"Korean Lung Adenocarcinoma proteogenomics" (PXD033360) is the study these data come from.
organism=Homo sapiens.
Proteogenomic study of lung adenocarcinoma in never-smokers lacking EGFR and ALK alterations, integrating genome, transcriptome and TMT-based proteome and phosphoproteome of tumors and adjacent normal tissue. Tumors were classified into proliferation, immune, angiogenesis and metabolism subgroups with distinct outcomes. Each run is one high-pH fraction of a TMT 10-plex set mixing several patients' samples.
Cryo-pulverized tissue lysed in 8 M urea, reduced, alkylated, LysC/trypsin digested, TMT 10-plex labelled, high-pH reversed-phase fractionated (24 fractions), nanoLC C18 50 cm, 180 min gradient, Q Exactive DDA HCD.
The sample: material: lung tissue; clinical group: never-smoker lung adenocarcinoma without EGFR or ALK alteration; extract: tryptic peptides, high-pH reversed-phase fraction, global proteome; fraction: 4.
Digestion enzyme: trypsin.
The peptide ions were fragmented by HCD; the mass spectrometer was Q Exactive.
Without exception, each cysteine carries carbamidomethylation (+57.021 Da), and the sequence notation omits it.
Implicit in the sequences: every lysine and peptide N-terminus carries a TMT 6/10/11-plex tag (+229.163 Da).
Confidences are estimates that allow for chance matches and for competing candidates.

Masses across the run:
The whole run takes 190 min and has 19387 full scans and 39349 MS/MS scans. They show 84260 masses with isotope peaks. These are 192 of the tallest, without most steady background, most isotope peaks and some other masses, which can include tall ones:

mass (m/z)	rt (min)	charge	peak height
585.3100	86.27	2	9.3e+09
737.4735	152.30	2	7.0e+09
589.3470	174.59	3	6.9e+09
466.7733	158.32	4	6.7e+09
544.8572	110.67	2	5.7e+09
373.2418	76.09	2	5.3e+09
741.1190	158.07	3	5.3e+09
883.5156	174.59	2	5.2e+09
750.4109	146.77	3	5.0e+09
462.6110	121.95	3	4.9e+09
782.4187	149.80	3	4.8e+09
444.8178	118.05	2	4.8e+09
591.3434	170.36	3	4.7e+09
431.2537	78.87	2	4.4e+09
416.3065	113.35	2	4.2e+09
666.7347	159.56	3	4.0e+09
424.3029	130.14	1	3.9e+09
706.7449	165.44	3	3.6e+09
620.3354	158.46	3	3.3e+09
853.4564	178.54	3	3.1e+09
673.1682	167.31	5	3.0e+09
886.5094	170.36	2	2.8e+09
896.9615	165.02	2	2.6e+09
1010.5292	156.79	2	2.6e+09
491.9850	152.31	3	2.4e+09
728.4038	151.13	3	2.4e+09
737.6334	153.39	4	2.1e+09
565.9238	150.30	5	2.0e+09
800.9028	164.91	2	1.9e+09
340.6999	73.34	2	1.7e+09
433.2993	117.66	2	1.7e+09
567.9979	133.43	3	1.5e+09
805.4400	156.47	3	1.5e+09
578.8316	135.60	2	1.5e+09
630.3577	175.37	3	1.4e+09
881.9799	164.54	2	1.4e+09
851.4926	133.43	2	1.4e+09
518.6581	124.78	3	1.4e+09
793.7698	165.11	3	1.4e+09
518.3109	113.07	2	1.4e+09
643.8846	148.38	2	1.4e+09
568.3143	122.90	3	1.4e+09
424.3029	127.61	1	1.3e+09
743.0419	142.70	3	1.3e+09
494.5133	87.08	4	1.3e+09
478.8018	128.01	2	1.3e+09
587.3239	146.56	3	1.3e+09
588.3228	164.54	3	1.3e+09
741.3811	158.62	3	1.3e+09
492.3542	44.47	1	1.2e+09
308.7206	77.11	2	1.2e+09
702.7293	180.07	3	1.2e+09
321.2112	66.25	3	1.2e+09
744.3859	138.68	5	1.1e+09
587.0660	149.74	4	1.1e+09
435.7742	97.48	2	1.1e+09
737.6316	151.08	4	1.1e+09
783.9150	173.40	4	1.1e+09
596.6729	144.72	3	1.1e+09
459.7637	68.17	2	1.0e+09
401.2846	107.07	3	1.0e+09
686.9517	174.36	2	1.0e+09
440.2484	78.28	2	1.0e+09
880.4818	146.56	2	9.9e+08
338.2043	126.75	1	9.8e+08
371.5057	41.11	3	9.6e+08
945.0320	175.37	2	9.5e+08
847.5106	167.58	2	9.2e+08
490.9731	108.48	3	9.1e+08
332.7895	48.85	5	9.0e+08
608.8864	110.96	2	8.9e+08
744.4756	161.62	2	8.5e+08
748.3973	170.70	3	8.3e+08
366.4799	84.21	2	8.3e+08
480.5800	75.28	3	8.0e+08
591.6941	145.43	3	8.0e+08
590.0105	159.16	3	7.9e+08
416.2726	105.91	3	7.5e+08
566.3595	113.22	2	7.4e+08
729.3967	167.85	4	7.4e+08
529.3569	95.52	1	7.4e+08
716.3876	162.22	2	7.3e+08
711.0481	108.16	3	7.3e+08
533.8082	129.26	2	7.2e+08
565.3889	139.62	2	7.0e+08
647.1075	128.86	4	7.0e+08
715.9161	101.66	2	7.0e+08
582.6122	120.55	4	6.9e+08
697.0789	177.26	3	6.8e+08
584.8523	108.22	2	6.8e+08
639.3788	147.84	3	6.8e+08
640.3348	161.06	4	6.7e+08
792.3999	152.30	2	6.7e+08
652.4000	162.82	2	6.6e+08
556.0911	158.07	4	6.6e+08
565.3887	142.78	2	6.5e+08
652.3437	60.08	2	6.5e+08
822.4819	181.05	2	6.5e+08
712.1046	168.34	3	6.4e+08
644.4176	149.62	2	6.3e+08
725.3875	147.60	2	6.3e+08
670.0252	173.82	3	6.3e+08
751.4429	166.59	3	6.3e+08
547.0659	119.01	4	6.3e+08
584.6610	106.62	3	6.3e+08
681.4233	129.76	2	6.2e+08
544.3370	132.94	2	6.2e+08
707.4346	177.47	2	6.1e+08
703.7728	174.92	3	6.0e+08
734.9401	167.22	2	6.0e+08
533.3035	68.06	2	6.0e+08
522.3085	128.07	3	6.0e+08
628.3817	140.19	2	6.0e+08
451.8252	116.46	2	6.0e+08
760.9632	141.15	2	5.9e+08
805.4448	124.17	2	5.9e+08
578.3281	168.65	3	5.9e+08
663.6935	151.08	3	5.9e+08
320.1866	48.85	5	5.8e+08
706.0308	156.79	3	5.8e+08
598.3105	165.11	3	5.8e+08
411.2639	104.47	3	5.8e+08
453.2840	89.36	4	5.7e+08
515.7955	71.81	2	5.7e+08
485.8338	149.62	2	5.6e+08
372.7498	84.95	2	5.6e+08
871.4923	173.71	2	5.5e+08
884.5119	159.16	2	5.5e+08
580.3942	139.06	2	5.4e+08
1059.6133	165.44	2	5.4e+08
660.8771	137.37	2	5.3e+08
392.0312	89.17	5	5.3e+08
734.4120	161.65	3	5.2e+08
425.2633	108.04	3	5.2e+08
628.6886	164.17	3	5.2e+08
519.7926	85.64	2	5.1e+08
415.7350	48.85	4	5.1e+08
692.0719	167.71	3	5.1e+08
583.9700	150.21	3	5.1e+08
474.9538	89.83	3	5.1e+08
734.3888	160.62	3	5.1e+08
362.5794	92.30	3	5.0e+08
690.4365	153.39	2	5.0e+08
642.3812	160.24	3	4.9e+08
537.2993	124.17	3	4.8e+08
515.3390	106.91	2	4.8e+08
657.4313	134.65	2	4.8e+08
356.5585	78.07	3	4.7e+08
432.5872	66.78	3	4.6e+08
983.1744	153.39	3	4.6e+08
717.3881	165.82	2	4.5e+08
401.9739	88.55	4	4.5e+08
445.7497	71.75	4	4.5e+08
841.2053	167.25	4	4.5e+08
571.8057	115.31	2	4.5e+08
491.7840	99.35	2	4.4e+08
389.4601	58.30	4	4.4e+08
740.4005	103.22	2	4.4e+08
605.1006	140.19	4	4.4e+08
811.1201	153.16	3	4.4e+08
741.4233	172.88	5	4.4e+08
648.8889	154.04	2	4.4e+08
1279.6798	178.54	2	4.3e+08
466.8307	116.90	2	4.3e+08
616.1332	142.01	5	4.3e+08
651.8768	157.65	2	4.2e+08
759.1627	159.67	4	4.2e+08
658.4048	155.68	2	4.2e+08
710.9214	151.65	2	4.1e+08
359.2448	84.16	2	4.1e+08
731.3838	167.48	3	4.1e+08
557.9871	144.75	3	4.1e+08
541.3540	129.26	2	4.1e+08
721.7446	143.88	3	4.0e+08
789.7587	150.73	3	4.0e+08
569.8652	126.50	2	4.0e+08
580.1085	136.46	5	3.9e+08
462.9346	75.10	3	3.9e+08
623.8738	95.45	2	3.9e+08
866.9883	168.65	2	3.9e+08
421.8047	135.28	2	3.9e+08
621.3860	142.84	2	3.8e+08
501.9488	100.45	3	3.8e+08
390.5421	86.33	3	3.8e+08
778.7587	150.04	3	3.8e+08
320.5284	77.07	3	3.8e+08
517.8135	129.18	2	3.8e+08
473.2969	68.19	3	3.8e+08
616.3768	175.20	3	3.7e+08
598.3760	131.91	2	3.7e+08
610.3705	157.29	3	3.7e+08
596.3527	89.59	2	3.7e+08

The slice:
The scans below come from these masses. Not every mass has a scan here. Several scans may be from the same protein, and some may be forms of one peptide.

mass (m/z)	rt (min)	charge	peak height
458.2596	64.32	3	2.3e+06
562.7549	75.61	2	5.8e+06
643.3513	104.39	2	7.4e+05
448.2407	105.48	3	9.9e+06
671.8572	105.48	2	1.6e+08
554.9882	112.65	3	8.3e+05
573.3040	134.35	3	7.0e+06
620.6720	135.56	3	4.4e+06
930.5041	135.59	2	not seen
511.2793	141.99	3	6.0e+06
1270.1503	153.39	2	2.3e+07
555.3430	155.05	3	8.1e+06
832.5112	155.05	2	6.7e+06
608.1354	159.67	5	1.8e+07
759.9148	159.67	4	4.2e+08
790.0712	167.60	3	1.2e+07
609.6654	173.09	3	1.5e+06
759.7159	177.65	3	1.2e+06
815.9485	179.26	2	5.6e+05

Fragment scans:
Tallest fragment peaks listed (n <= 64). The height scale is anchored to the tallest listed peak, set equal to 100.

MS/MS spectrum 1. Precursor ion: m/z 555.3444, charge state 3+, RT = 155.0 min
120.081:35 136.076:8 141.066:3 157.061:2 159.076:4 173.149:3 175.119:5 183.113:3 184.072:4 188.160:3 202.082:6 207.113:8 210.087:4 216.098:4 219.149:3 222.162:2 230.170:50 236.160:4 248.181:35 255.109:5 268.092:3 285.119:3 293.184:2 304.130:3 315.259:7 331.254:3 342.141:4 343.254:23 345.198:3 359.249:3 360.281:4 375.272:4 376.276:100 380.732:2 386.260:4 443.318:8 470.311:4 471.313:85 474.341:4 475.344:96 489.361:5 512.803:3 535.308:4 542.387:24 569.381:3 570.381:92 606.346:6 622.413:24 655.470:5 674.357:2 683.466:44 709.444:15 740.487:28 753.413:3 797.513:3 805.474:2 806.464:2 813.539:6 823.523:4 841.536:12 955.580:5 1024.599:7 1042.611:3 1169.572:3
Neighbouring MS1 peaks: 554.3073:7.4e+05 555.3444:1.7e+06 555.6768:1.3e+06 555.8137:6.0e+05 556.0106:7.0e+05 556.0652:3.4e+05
Call: LQVLGTNSFVK - 0.99
Assigned peaks: {"120.08": "Imm-F", "141.07": "int GT-H2O", "159.08": "int GT", "184.07": "int NS-H2O", "202.08": "int NS", "216.10": "int TN", "230.17": "intact tag", "315.26": "a1", "343.25": "b1", "359.25": "y1-NH3", "376.28": "y1", "443.32": "a2", "471.31": "b2", "475.34": "y2", "542.39": "a3", "570.38": "b3", "622.41": "y3", "655.47": "a4", "683.47": "b4", "709.44": "y4", "740.49": "b5", "805.47": "y5-H2O", "806.46": "y5-NH3", "813.54": "a6", "823.52": "b6-H2O", "841.54": "b6", "955.58": "b7", "1024.60": "b8-H2O", "1042.61": "b8"}

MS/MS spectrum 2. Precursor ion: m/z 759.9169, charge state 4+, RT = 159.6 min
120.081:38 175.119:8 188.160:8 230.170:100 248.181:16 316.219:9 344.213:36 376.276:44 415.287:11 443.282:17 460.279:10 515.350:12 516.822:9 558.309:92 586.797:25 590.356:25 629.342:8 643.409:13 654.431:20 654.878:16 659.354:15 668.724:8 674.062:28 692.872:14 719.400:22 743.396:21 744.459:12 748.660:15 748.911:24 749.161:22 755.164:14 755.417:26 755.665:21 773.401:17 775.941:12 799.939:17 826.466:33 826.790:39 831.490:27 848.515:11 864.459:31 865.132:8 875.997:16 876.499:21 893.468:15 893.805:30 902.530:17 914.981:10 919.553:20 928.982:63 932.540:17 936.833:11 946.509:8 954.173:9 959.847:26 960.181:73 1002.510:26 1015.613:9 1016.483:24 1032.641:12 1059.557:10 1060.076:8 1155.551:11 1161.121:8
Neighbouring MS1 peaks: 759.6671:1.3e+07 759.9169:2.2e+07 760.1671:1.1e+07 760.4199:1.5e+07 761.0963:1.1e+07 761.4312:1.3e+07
Call: NVDTNQDRLVTLEEFLASTQRK as its M+1 isotope - 0.99
Assigned peaks: {"120.08": "Imm-F", "230.17": "intact tag", "316.22": "a1", "344.21": "b1", "376.28": "y1", "415.29": "a2", "443.28": "b2", "460.28": "y6²⁺", "515.35": "y2-NH3", "516.82": "y7²⁺", "558.31": "b3", "586.80": "b8²⁺", "590.36": "y8²⁺", "643.41": "y3-NH3", "654.88": "y9²⁺", "659.35": "b4", "674.06": "y15³⁺", "692.87": "b10²⁺", "719.40": "y10²⁺", "743.40": "b11²⁺", "744.46": "y4-NH3", "755.16": "prec-H2O⁴⁺", "755.42": "prec-NH3⁴⁺", "755.67": "prec-NH3⁴⁺ 13C", "773.40": "b5", "775.94": "y11²⁺", "799.94": "b12²⁺", "826.47": "y12²⁺", "826.79": "y19³⁺", "831.49": "y5-NH3", "848.52": "y5", "864.46": "b13²⁺", "865.13": "y20³⁺", "876.00": "y13²⁺", "876.50": "y13²⁺ 13C", "902.53": "y6-NH3", "919.55": "y6", "928.98": "b14²⁺", "932.54": "y14²⁺", "1002.51": "b15²⁺", "1015.61": "y7-NH3", "1016.48": "b7", "1032.64": "y7", "1155.55": "b8-NH3"}

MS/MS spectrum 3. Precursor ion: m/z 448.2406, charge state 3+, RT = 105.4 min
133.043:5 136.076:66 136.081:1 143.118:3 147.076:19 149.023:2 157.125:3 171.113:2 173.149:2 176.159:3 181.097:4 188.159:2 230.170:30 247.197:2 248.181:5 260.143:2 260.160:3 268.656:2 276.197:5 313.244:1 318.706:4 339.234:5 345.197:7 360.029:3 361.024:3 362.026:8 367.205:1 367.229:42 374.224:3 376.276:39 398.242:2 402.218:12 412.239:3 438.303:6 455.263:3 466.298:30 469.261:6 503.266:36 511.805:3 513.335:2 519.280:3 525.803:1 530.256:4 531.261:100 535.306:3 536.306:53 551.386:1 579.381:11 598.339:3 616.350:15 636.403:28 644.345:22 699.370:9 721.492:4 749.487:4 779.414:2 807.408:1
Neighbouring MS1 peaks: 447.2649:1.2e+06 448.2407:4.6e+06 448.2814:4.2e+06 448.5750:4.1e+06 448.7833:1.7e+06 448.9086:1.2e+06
Call: DGEIYCK - 0.85 / DGELYCK - 0.10
Assigned peaks under the best match: {"133.04": "Imm-C(cam)", "136.08": "Imm-Y", "230.17": "intact tag", "260.14": "y2-NH3²⁺", "268.66": "y2²⁺", "345.20": "b1", "374.22": "a2", "376.28": "y1", "402.22": "b2", "503.27": "a3", "519.28": "y2-NH3", "531.26": "b3", "536.31": "y2", "616.35": "a4", "644.35": "b4", "699.37": "y3", "779.41": "a5", "807.41": "b5"}

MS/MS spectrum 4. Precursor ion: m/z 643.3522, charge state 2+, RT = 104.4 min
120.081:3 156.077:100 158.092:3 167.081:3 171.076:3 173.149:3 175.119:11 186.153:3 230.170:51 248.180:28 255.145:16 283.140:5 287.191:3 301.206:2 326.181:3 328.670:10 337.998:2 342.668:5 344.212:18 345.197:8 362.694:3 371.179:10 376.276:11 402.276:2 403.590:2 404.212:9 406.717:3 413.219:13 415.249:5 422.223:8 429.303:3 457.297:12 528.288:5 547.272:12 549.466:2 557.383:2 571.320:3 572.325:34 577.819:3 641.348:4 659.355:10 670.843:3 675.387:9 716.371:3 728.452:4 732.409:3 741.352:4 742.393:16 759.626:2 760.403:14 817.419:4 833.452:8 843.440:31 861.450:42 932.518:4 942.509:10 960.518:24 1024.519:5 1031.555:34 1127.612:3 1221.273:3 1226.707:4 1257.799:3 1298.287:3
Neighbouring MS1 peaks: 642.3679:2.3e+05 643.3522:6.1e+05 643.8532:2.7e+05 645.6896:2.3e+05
Call: NLDSTTVAVH - 0.99
Assigned peaks: {"156.08": "y1", "230.17": "intact tag", "255.15": "y2", "326.18": "y3", "344.21": "b1", "429.30": "a2", "457.30": "b2", "572.33": "b3", "641.35": "b4-H2O", "659.36": "b4", "732.41": "a5", "742.39": "b5-H2O", "760.40": "b5", "833.45": "a6", "843.44": "b6-H2O", "861.45": "b6", "932.52": "a7", "942.51": "b7-H2O", "960.52": "b7", "1031.56": "b8"}

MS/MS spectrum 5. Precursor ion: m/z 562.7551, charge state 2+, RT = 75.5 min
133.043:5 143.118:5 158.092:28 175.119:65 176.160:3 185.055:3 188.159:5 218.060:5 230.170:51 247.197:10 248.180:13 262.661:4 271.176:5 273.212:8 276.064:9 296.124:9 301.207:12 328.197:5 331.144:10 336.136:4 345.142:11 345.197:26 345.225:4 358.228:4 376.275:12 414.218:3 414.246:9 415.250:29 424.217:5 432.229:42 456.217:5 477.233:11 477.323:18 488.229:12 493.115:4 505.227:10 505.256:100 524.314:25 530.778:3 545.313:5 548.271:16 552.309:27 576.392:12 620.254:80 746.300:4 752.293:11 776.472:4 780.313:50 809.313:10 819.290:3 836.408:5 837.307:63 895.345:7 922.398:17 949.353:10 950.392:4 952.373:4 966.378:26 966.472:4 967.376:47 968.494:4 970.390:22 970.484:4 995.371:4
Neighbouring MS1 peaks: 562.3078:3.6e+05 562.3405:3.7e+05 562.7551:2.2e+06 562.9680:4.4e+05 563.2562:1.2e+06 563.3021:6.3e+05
Call: DCDCGLR - 0.99
Assigned peaks: {"133.04": "Imm-C(cam)", "158.09": "y1-NH3", "175.12": "y1", "218.06": "int CG", "230.17": "intact tag", "271.18": "y2-NH3", "276.06": "int CD", "328.20": "y3-NH3", "331.14": "int CGL", "345.20": "b1", "345.23": "y3", "477.23": "a2", "488.23": "y4-NH3", "493.12": "int CDCG", "505.23": "b2", "505.26": "y4", "620.25": "b3", "780.31": "y6", "809.31": "a5", "819.29": "b5-H2O", "837.31": "b5", "922.40": "a6", "950.39": "b6"}

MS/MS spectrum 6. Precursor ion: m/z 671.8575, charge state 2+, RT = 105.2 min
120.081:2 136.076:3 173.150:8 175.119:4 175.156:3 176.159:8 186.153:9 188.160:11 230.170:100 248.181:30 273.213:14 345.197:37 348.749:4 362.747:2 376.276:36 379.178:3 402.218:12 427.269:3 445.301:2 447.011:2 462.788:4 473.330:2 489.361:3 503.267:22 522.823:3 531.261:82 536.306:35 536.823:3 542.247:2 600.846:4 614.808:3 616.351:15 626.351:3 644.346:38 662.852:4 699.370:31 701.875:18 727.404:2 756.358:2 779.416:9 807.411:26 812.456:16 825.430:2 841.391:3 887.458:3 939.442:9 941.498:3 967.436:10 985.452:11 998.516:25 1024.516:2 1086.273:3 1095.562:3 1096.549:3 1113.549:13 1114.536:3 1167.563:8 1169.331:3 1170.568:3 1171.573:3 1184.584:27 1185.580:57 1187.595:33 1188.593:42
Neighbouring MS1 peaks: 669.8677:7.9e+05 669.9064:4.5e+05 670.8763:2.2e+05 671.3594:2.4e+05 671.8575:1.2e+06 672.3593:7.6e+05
The same neutral mass as scan 3, at another charge and at about the same time. The peaks in common include that scan's b1, b2, b3, b4, b5, y1, y2 and y3.
Call: DGEIYCK - 0.85 / DGELYCK - 0.10
Assigned peaks under the best match: {"136.08": "Imm-Y", "230.17": "intact tag", "345.20": "b1", "376.28": "y1", "402.22": "b2", "503.27": "a3", "531.26": "b3", "536.31": "y2", "616.35": "a4", "644.35": "b4", "662.85": "prec-H2O²⁺", "699.37": "y3", "779.42": "a5", "807.41": "b5", "812.46": "y4", "939.44": "a6", "941.50": "y5", "967.44": "b6", "998.52": "y6"}

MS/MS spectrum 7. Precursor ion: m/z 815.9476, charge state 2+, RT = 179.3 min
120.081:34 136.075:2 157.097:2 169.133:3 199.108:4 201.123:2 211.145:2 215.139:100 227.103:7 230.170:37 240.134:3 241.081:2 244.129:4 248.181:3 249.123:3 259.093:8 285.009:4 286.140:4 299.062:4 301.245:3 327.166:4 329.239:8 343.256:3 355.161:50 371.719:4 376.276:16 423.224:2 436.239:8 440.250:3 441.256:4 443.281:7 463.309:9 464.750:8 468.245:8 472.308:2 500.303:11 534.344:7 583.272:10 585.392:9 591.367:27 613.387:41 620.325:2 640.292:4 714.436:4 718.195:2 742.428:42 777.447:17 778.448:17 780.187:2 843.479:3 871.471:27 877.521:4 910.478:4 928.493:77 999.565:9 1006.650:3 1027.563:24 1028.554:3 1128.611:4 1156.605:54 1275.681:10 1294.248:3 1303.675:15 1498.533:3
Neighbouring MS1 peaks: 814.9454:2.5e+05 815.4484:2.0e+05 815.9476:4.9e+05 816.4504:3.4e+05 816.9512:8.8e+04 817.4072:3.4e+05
Call: VNGLEEGVEFLPV - 0.99
Assigned peaks: {"120.08": "Imm-F", "157.10": "int GV", "211.15": "int LP", "215.14": "y2", "230.17": "intact tag", "241.08": "int EE-H2O", "259.09": "int EE", "286.14": "int EGV", "301.25": "a1", "329.24": "b1", "443.28": "b2", "472.31": "a3", "500.30": "b3", "585.39": "a4", "613.39": "b4", "714.44": "a5", "742.43": "b5", "843.48": "a6", "871.47": "b6", "910.48": "b7-H2O", "928.49": "b7", "999.57": "a8", "1027.56": "b8", "1128.61": "a9", "1156.61": "b9", "1275.68": "a10", "1303.68": "b10"}

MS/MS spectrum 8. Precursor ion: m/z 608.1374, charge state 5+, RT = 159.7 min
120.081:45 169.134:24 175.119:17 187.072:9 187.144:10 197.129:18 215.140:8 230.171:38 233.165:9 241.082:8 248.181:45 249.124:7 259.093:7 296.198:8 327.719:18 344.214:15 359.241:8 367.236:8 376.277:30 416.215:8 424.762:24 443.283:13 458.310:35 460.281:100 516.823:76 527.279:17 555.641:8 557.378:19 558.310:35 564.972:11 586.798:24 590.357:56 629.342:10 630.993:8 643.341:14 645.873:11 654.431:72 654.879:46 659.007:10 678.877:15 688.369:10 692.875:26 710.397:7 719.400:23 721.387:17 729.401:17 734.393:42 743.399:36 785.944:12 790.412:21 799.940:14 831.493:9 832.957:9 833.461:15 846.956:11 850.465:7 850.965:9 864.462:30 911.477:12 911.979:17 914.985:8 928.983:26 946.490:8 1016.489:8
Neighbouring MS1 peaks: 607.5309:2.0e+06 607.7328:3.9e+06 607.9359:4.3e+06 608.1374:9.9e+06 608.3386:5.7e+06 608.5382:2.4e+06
Call: NVDTNQDRLVTLEEFLASTQRK as its M+1 isotope - 0.99
Assigned peaks: {"120.08": "Imm-F", "187.14": "int TL-CO", "197.13": "int TL-H2O", "215.14": "int TL", "230.17": "intact tag", "241.08": "int EE-H2O", "259.09": "int EE", "344.21": "b1", "376.28": "y1", "424.76": "y5²⁺", "443.28": "b2", "460.28": "y6²⁺", "516.82": "y7²⁺", "558.31": "b3", "586.80": "b8²⁺", "590.36": "y8²⁺", "643.34": "b9²⁺", "645.87": "y9-H2O²⁺", "654.88": "y9²⁺", "692.88": "b10²⁺", "710.40": "y10-H2O²⁺", "719.40": "y10²⁺", "734.39": "b11-H2O²⁺", "743.40": "b11²⁺", "799.94": "b12²⁺", "831.49": "y5-NH3", "864.46": "b13²⁺", "928.98": "b14²⁺", "1016.49": "b7"}

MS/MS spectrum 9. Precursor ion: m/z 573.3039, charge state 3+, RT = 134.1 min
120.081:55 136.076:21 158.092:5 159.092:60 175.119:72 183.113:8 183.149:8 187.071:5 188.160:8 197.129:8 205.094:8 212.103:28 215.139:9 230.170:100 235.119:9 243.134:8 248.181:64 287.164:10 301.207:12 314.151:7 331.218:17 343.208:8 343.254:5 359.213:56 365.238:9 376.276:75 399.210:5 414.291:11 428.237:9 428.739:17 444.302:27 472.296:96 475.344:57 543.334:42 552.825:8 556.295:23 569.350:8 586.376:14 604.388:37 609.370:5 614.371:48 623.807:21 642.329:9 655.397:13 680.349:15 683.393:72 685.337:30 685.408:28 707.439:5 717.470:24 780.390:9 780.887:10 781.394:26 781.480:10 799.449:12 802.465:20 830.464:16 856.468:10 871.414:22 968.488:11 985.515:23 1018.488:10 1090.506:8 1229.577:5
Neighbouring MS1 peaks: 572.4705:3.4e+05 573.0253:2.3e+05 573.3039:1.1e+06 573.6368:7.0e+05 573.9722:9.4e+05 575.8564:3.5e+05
Call: ELPNFWEQNRR - 0.99
Assigned peaks: {"120.08": "Imm-F", "158.09": "y1-NH3", "159.09": "Imm-W", "175.12": "y1", "212.10": "int PN", "230.17": "intact tag", "287.16": "y4²⁺", "331.22": "y2", "359.21": "b1", "399.21": "int QNR", "428.24": "y3-NH3", "444.30": "a2", "472.30": "b2", "556.30": "y4-NH3", "569.35": "b3", "623.81": "y9²⁺", "655.40": "a4", "680.35": "y10²⁺", "683.39": "b4", "685.34": "y5-NH3", "802.47": "a5", "830.46": "b5", "871.41": "y6-NH3", "1018.49": "y7-NH3", "1229.58": "y9-NH3"}

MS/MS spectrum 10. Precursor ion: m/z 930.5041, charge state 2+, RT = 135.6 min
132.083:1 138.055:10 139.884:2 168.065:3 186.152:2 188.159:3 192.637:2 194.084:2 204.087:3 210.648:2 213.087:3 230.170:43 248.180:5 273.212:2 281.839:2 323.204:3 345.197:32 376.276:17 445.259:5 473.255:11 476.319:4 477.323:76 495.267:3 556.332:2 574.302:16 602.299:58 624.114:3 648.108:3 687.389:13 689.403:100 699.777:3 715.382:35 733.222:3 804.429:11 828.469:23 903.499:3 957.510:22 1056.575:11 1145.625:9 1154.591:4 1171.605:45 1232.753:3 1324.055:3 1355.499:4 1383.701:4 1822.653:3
Call: DQEIIEVDPDTK - 0.99
Assigned peaks: {"213.09": "int DP", "230.17": "intact tag", "345.20": "b1", "376.28": "y1", "445.26": "a2", "473.26": "b2", "477.32": "y2", "574.30": "a3", "602.30": "b3", "687.39": "a4", "689.40": "y4", "715.38": "b4", "804.43": "y5", "828.47": "b5", "903.50": "y6", "957.51": "b6", "1056.58": "b7", "1145.63": "y8", "1171.61": "b8"}

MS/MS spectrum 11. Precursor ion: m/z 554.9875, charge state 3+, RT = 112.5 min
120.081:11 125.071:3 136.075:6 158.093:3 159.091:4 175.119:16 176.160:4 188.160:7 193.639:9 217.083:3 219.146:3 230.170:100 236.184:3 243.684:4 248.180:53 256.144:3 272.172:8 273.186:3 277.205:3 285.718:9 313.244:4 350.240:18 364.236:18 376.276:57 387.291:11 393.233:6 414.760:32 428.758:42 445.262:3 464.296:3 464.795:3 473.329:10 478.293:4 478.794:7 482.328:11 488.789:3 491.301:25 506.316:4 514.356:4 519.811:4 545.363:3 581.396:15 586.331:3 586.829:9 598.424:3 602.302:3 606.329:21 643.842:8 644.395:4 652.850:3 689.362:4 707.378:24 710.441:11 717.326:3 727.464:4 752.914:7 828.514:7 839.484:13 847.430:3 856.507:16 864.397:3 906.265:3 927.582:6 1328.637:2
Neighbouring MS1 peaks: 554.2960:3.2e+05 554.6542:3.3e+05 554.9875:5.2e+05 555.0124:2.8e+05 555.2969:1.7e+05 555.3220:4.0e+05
Call: RLVEEVTDDK as its M+1 isotope - 0.99
Assigned peaks: {"193.64": "b1²⁺", "217.08": "int TD", "230.17": "intact tag", "364.24": "b4²⁺", "376.28": "y1", "428.76": "b5²⁺", "478.29": "b6²⁺", "478.79": "b6²⁺ 13C", "482.33": "b2-NH3", "491.30": "y2", "519.81": "b7-H2O²⁺", "581.40": "b3-NH3", "586.33": "b8²⁺", "586.83": "b8²⁺ 13C", "598.42": "b3", "606.33": "y3", "643.84": "b9²⁺", "689.36": "y4-H2O", "707.38": "y4", "710.44": "b4-NH3", "727.46": "b4", "828.51": "a5", "839.48": "b5-NH3", "856.51": "b5"}

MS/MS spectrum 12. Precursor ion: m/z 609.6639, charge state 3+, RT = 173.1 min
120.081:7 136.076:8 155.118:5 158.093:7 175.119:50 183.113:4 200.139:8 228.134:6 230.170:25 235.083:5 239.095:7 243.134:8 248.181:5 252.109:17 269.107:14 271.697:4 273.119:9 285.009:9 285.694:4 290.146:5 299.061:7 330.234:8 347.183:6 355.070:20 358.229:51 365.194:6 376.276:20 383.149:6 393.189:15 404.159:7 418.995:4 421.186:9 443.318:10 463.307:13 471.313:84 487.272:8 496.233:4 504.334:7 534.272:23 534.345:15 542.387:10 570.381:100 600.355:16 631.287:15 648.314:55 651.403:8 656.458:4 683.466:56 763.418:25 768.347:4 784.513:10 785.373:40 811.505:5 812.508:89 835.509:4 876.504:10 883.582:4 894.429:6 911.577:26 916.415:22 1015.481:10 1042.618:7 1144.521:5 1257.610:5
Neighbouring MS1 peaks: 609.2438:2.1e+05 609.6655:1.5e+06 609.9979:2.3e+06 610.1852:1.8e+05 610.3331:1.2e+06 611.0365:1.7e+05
Call: QLVLEVMHNLMDR - 0.99
Assigned peaks: {"158.09": "y1-NH3", "175.12": "y1", "200.14": "int NL-CO", "228.13": "int NL", "230.17": "intact tag", "243.13": "int LE", "252.11": "int HN", "269.11": "int MH", "273.12": "y2-NH3", "290.15": "y2", "330.23": "a1", "358.23": "b1", "365.19": "int HNL", "383.15": "int MHN", "393.19": "y6²⁺", "404.16": "y3-NH3", "421.19": "y3", "443.32": "a2", "471.31": "b2", "496.23": "int MHNL", "534.27": "y4", "542.39": "a3", "570.38": "b3", "631.29": "y5-NH3", "648.31": "y5", "683.47": "b4", "768.35": "y6-NH3", "784.51": "a5", "785.37": "y6", "812.51": "b5", "883.58": "a6", "911.58": "b6", "916.42": "y7", "1015.48": "y8", "1042.62": "b7", "1144.52": "y9", "1257.61": "y10"}

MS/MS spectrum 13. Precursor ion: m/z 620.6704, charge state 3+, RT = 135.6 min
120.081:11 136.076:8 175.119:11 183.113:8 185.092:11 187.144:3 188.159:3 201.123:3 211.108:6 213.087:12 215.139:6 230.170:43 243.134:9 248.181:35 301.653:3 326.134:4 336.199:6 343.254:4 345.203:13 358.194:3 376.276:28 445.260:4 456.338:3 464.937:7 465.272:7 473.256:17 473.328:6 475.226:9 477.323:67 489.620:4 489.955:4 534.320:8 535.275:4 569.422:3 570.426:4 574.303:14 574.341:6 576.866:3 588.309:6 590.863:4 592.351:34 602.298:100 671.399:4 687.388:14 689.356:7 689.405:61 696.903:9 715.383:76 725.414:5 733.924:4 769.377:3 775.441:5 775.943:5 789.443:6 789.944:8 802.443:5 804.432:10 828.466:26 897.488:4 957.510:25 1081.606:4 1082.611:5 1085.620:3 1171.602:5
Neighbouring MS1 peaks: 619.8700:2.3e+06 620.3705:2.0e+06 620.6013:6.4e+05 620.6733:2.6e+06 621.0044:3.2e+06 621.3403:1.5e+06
Same neutral mass as scan 10, in a different charge state and at about the same time. Recurring here: that scan's b4, b5, b6, b8, y1, y2, y4 and y5.
Call: DQEIIEVDPDTK - 0.99
Assigned peaks: {"185.09": "int DP-CO", "213.09": "int DP", "215.14": "int EI-CO", "230.17": "intact tag", "243.13": "int EI", "336.20": "y4-H2O²⁺", "376.28": "y1", "445.26": "a2", "473.26": "b2", "477.32": "y2", "574.30": "a3", "574.34": "y3-H2O", "592.35": "y3", "602.30": "b3", "671.40": "y4-H2O", "687.39": "a4", "689.41": "y4", "715.38": "b4", "804.43": "y5", "828.47": "b5", "957.51": "b6", "1171.60": "b8"}

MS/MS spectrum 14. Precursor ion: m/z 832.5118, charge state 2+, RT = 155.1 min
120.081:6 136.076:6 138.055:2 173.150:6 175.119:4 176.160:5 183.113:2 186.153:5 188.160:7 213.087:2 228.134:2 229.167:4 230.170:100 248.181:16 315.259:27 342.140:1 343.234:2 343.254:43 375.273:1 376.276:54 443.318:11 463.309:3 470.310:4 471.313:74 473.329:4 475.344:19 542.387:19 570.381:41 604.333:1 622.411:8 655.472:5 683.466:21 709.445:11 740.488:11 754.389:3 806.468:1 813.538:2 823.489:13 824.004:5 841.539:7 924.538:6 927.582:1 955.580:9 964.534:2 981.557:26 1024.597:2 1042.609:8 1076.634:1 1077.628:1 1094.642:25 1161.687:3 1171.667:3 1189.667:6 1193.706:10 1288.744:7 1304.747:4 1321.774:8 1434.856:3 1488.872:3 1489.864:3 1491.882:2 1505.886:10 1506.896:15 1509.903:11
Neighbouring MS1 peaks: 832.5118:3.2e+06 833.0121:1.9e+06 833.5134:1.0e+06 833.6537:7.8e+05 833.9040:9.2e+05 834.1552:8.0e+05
The same neutral mass as scan 1, at another charge and at about the same time. The peaks in common include scan 1's b5, b6, b7, b8, y1, y2, y3 and y4.
Call: LQVLGTNSFVK - 0.99
Assigned peaks: {"120.08": "Imm-F", "228.13": "int QV", "230.17": "intact tag", "315.26": "a1", "343.25": "b1", "376.28": "y1", "443.32": "a2", "471.31": "b2", "475.34": "y2", "542.39": "a3", "570.38": "b3", "622.41": "y3", "655.47": "a4", "683.47": "b4", "709.45": "y4", "740.49": "b5", "806.47": "y5-NH3", "813.54": "a6", "823.49": "y5", "824.00": "prec-NH3²⁺", "841.54": "b6", "924.54": "y6", "927.58": "a7", "955.58": "b7", "964.53": "y7-NH3", "981.56": "y7", "1024.60": "b8-H2O", "1042.61": "b8", "1076.63": "y8-H2O", "1077.63": "y8-H2O 13C", "1094.64": "y8", "1171.67": "b9-H2O", "1193.71": "y9", "1288.74": "b10", "1304.75": "y10-NH3", "1321.77": "y10"}

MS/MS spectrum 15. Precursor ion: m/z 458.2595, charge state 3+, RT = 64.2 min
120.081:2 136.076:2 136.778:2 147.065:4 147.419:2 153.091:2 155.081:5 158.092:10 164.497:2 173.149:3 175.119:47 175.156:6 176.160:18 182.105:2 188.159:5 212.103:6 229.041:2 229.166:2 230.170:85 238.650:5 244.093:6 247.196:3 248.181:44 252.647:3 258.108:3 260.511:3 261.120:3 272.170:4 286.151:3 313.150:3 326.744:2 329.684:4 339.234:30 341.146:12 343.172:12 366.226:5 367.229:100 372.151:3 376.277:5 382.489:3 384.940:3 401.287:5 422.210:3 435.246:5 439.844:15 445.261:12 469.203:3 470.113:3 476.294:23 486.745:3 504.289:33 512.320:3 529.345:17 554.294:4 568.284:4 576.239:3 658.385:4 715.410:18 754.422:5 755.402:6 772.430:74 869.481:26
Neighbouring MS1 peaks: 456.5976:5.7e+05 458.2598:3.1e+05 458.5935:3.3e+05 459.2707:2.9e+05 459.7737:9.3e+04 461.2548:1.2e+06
Call: HHPGGEQLLR - 0.99
Assigned peaks: {"155.08": "int PG", "158.09": "y1-NH3", "175.12": "y1", "212.10": "int PGG", "230.17": "intact tag", "244.09": "int GGE", "252.65": "b2²⁺", "258.11": "int EQ", "329.68": "b4²⁺", "339.23": "a1", "341.15": "int PGGE", "367.23": "b1", "372.15": "int GGEQ", "401.29": "y3", "435.25": "y8²⁺", "469.20": "int PGGEQ", "476.29": "a2", "486.75": "b7²⁺", "504.29": "b2", "512.32": "y4-NH3", "529.35": "y4", "658.39": "y5", "715.41": "y6", "754.42": "y7-H2O", "755.40": "y7-NH3", "772.43": "y7", "869.48": "y8"}

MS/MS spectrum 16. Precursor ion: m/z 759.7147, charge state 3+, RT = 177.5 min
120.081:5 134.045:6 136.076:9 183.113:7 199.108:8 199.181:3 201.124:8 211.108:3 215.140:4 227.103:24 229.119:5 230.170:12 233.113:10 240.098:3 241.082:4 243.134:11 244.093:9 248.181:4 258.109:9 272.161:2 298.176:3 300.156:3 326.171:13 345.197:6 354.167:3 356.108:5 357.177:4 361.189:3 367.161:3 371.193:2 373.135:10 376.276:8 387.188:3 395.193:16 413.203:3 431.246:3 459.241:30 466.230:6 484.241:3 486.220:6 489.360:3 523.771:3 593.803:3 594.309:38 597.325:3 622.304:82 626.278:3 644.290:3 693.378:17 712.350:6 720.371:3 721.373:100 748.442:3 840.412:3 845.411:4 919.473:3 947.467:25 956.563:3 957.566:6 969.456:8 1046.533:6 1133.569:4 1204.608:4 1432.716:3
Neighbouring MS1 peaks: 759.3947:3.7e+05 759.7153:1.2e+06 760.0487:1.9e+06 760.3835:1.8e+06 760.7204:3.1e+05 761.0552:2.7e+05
Call: DNYVPEVSALDQEIIEVD - 0.99
Assigned peaks: {"134.05": "y1", "136.08": "Imm-Y", "199.11": "int PE-CO", "201.12": "int EV-CO", "211.11": "int EV-H2O", "215.14": "int EI-CO", "227.10": "int PE", "229.12": "int EV", "230.17": "intact tag", "233.11": "y2", "240.10": "int QE-H2O", "243.13": "int EI", "244.09": "int DQ", "258.11": "int QE", "272.16": "int SAL", "300.16": "int ALD", "326.17": "int VPE", "345.20": "b1", "357.18": "int LDQ", "371.19": "int QEI", "373.14": "int DQE", "387.19": "int EVSA", "413.20": "int PEVS", "431.25": "a2", "459.24": "b2", "484.24": "int PEVSA", "486.22": "int LDQE", "594.31": "a3", "597.33": "int PEVSAL", "622.30": "b3", "693.38": "a4", "721.37": "b4", "919.47": "a6", "947.47": "b6", "1046.53": "b7", "1133.57": "b8", "1204.61": "b9", "1432.72": "b11"}

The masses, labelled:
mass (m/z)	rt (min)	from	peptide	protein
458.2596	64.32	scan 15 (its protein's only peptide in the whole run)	HHPGGEQLLR	FA2H (rests on one peptide)
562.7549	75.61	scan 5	DCDCGLR	ST14
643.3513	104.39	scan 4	NLDSTTVAVH	CSRP1
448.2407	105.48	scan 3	DGEIYCK	CSRP1 (or a close relative)
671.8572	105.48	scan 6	DGEIYCK	CSRP1 (or a close relative)
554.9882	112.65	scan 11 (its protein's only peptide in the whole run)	RLVEEVTDDK as its M+1 isotope	HDDC3 (rests on one peptide)
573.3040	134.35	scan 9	ELPNFWEQNRR	CPD
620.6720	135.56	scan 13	DQEIIEVDPDTK	RPS17
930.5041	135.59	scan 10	DQEIIEVDPDTK	RPS17
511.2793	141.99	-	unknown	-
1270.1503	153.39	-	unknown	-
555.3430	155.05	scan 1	LQVLGTNSFVK	EFR3A
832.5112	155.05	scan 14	LQVLGTNSFVK	EFR3A
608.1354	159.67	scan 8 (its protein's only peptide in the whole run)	NVDTNQDRLVTLEEFLASTQRK as its M+1 isotope	NUCB1 (rests on one peptide)
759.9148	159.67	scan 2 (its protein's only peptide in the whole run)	NVDTNQDRLVTLEEFLASTQRK as its M+1 isotope	NUCB1 (rests on one peptide)
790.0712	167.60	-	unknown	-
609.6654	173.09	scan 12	QLVLEVMHNLMDR	EFR3A
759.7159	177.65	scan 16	DNYVPEVSALDQEIIEVD	RPS17
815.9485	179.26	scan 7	VNGLEEGVEFLPV	ST14

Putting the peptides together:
- Scans 1, 12 and 14: 2 peptides of Protein EFR3 homolog A (EFR3A, Q14156). These scans cover residues 115-125 and 477-489 of its 821 residues.
- Scans 3, 4 and 6: 2 peptides of Cysteine and glycine-rich protein 1 (CSRP1, P21291). These scans cover residues 43-52 and 162-168 of its 193 residues. 1 of the peptides could also come from a close relative.
- Scans 5 and 7: 2 peptides of Suppressor of tumorigenicity 14 protein (ST14, Q9Y5Y6). These scans cover residues 29-41 and 601-607 of its 855 residues.
- Scans 10, 13 and 16: 2 peptides of Small ribosomal subunit protein eS17 (RPS17, P08708). These scans cover residues 82-103 of its 135 residues.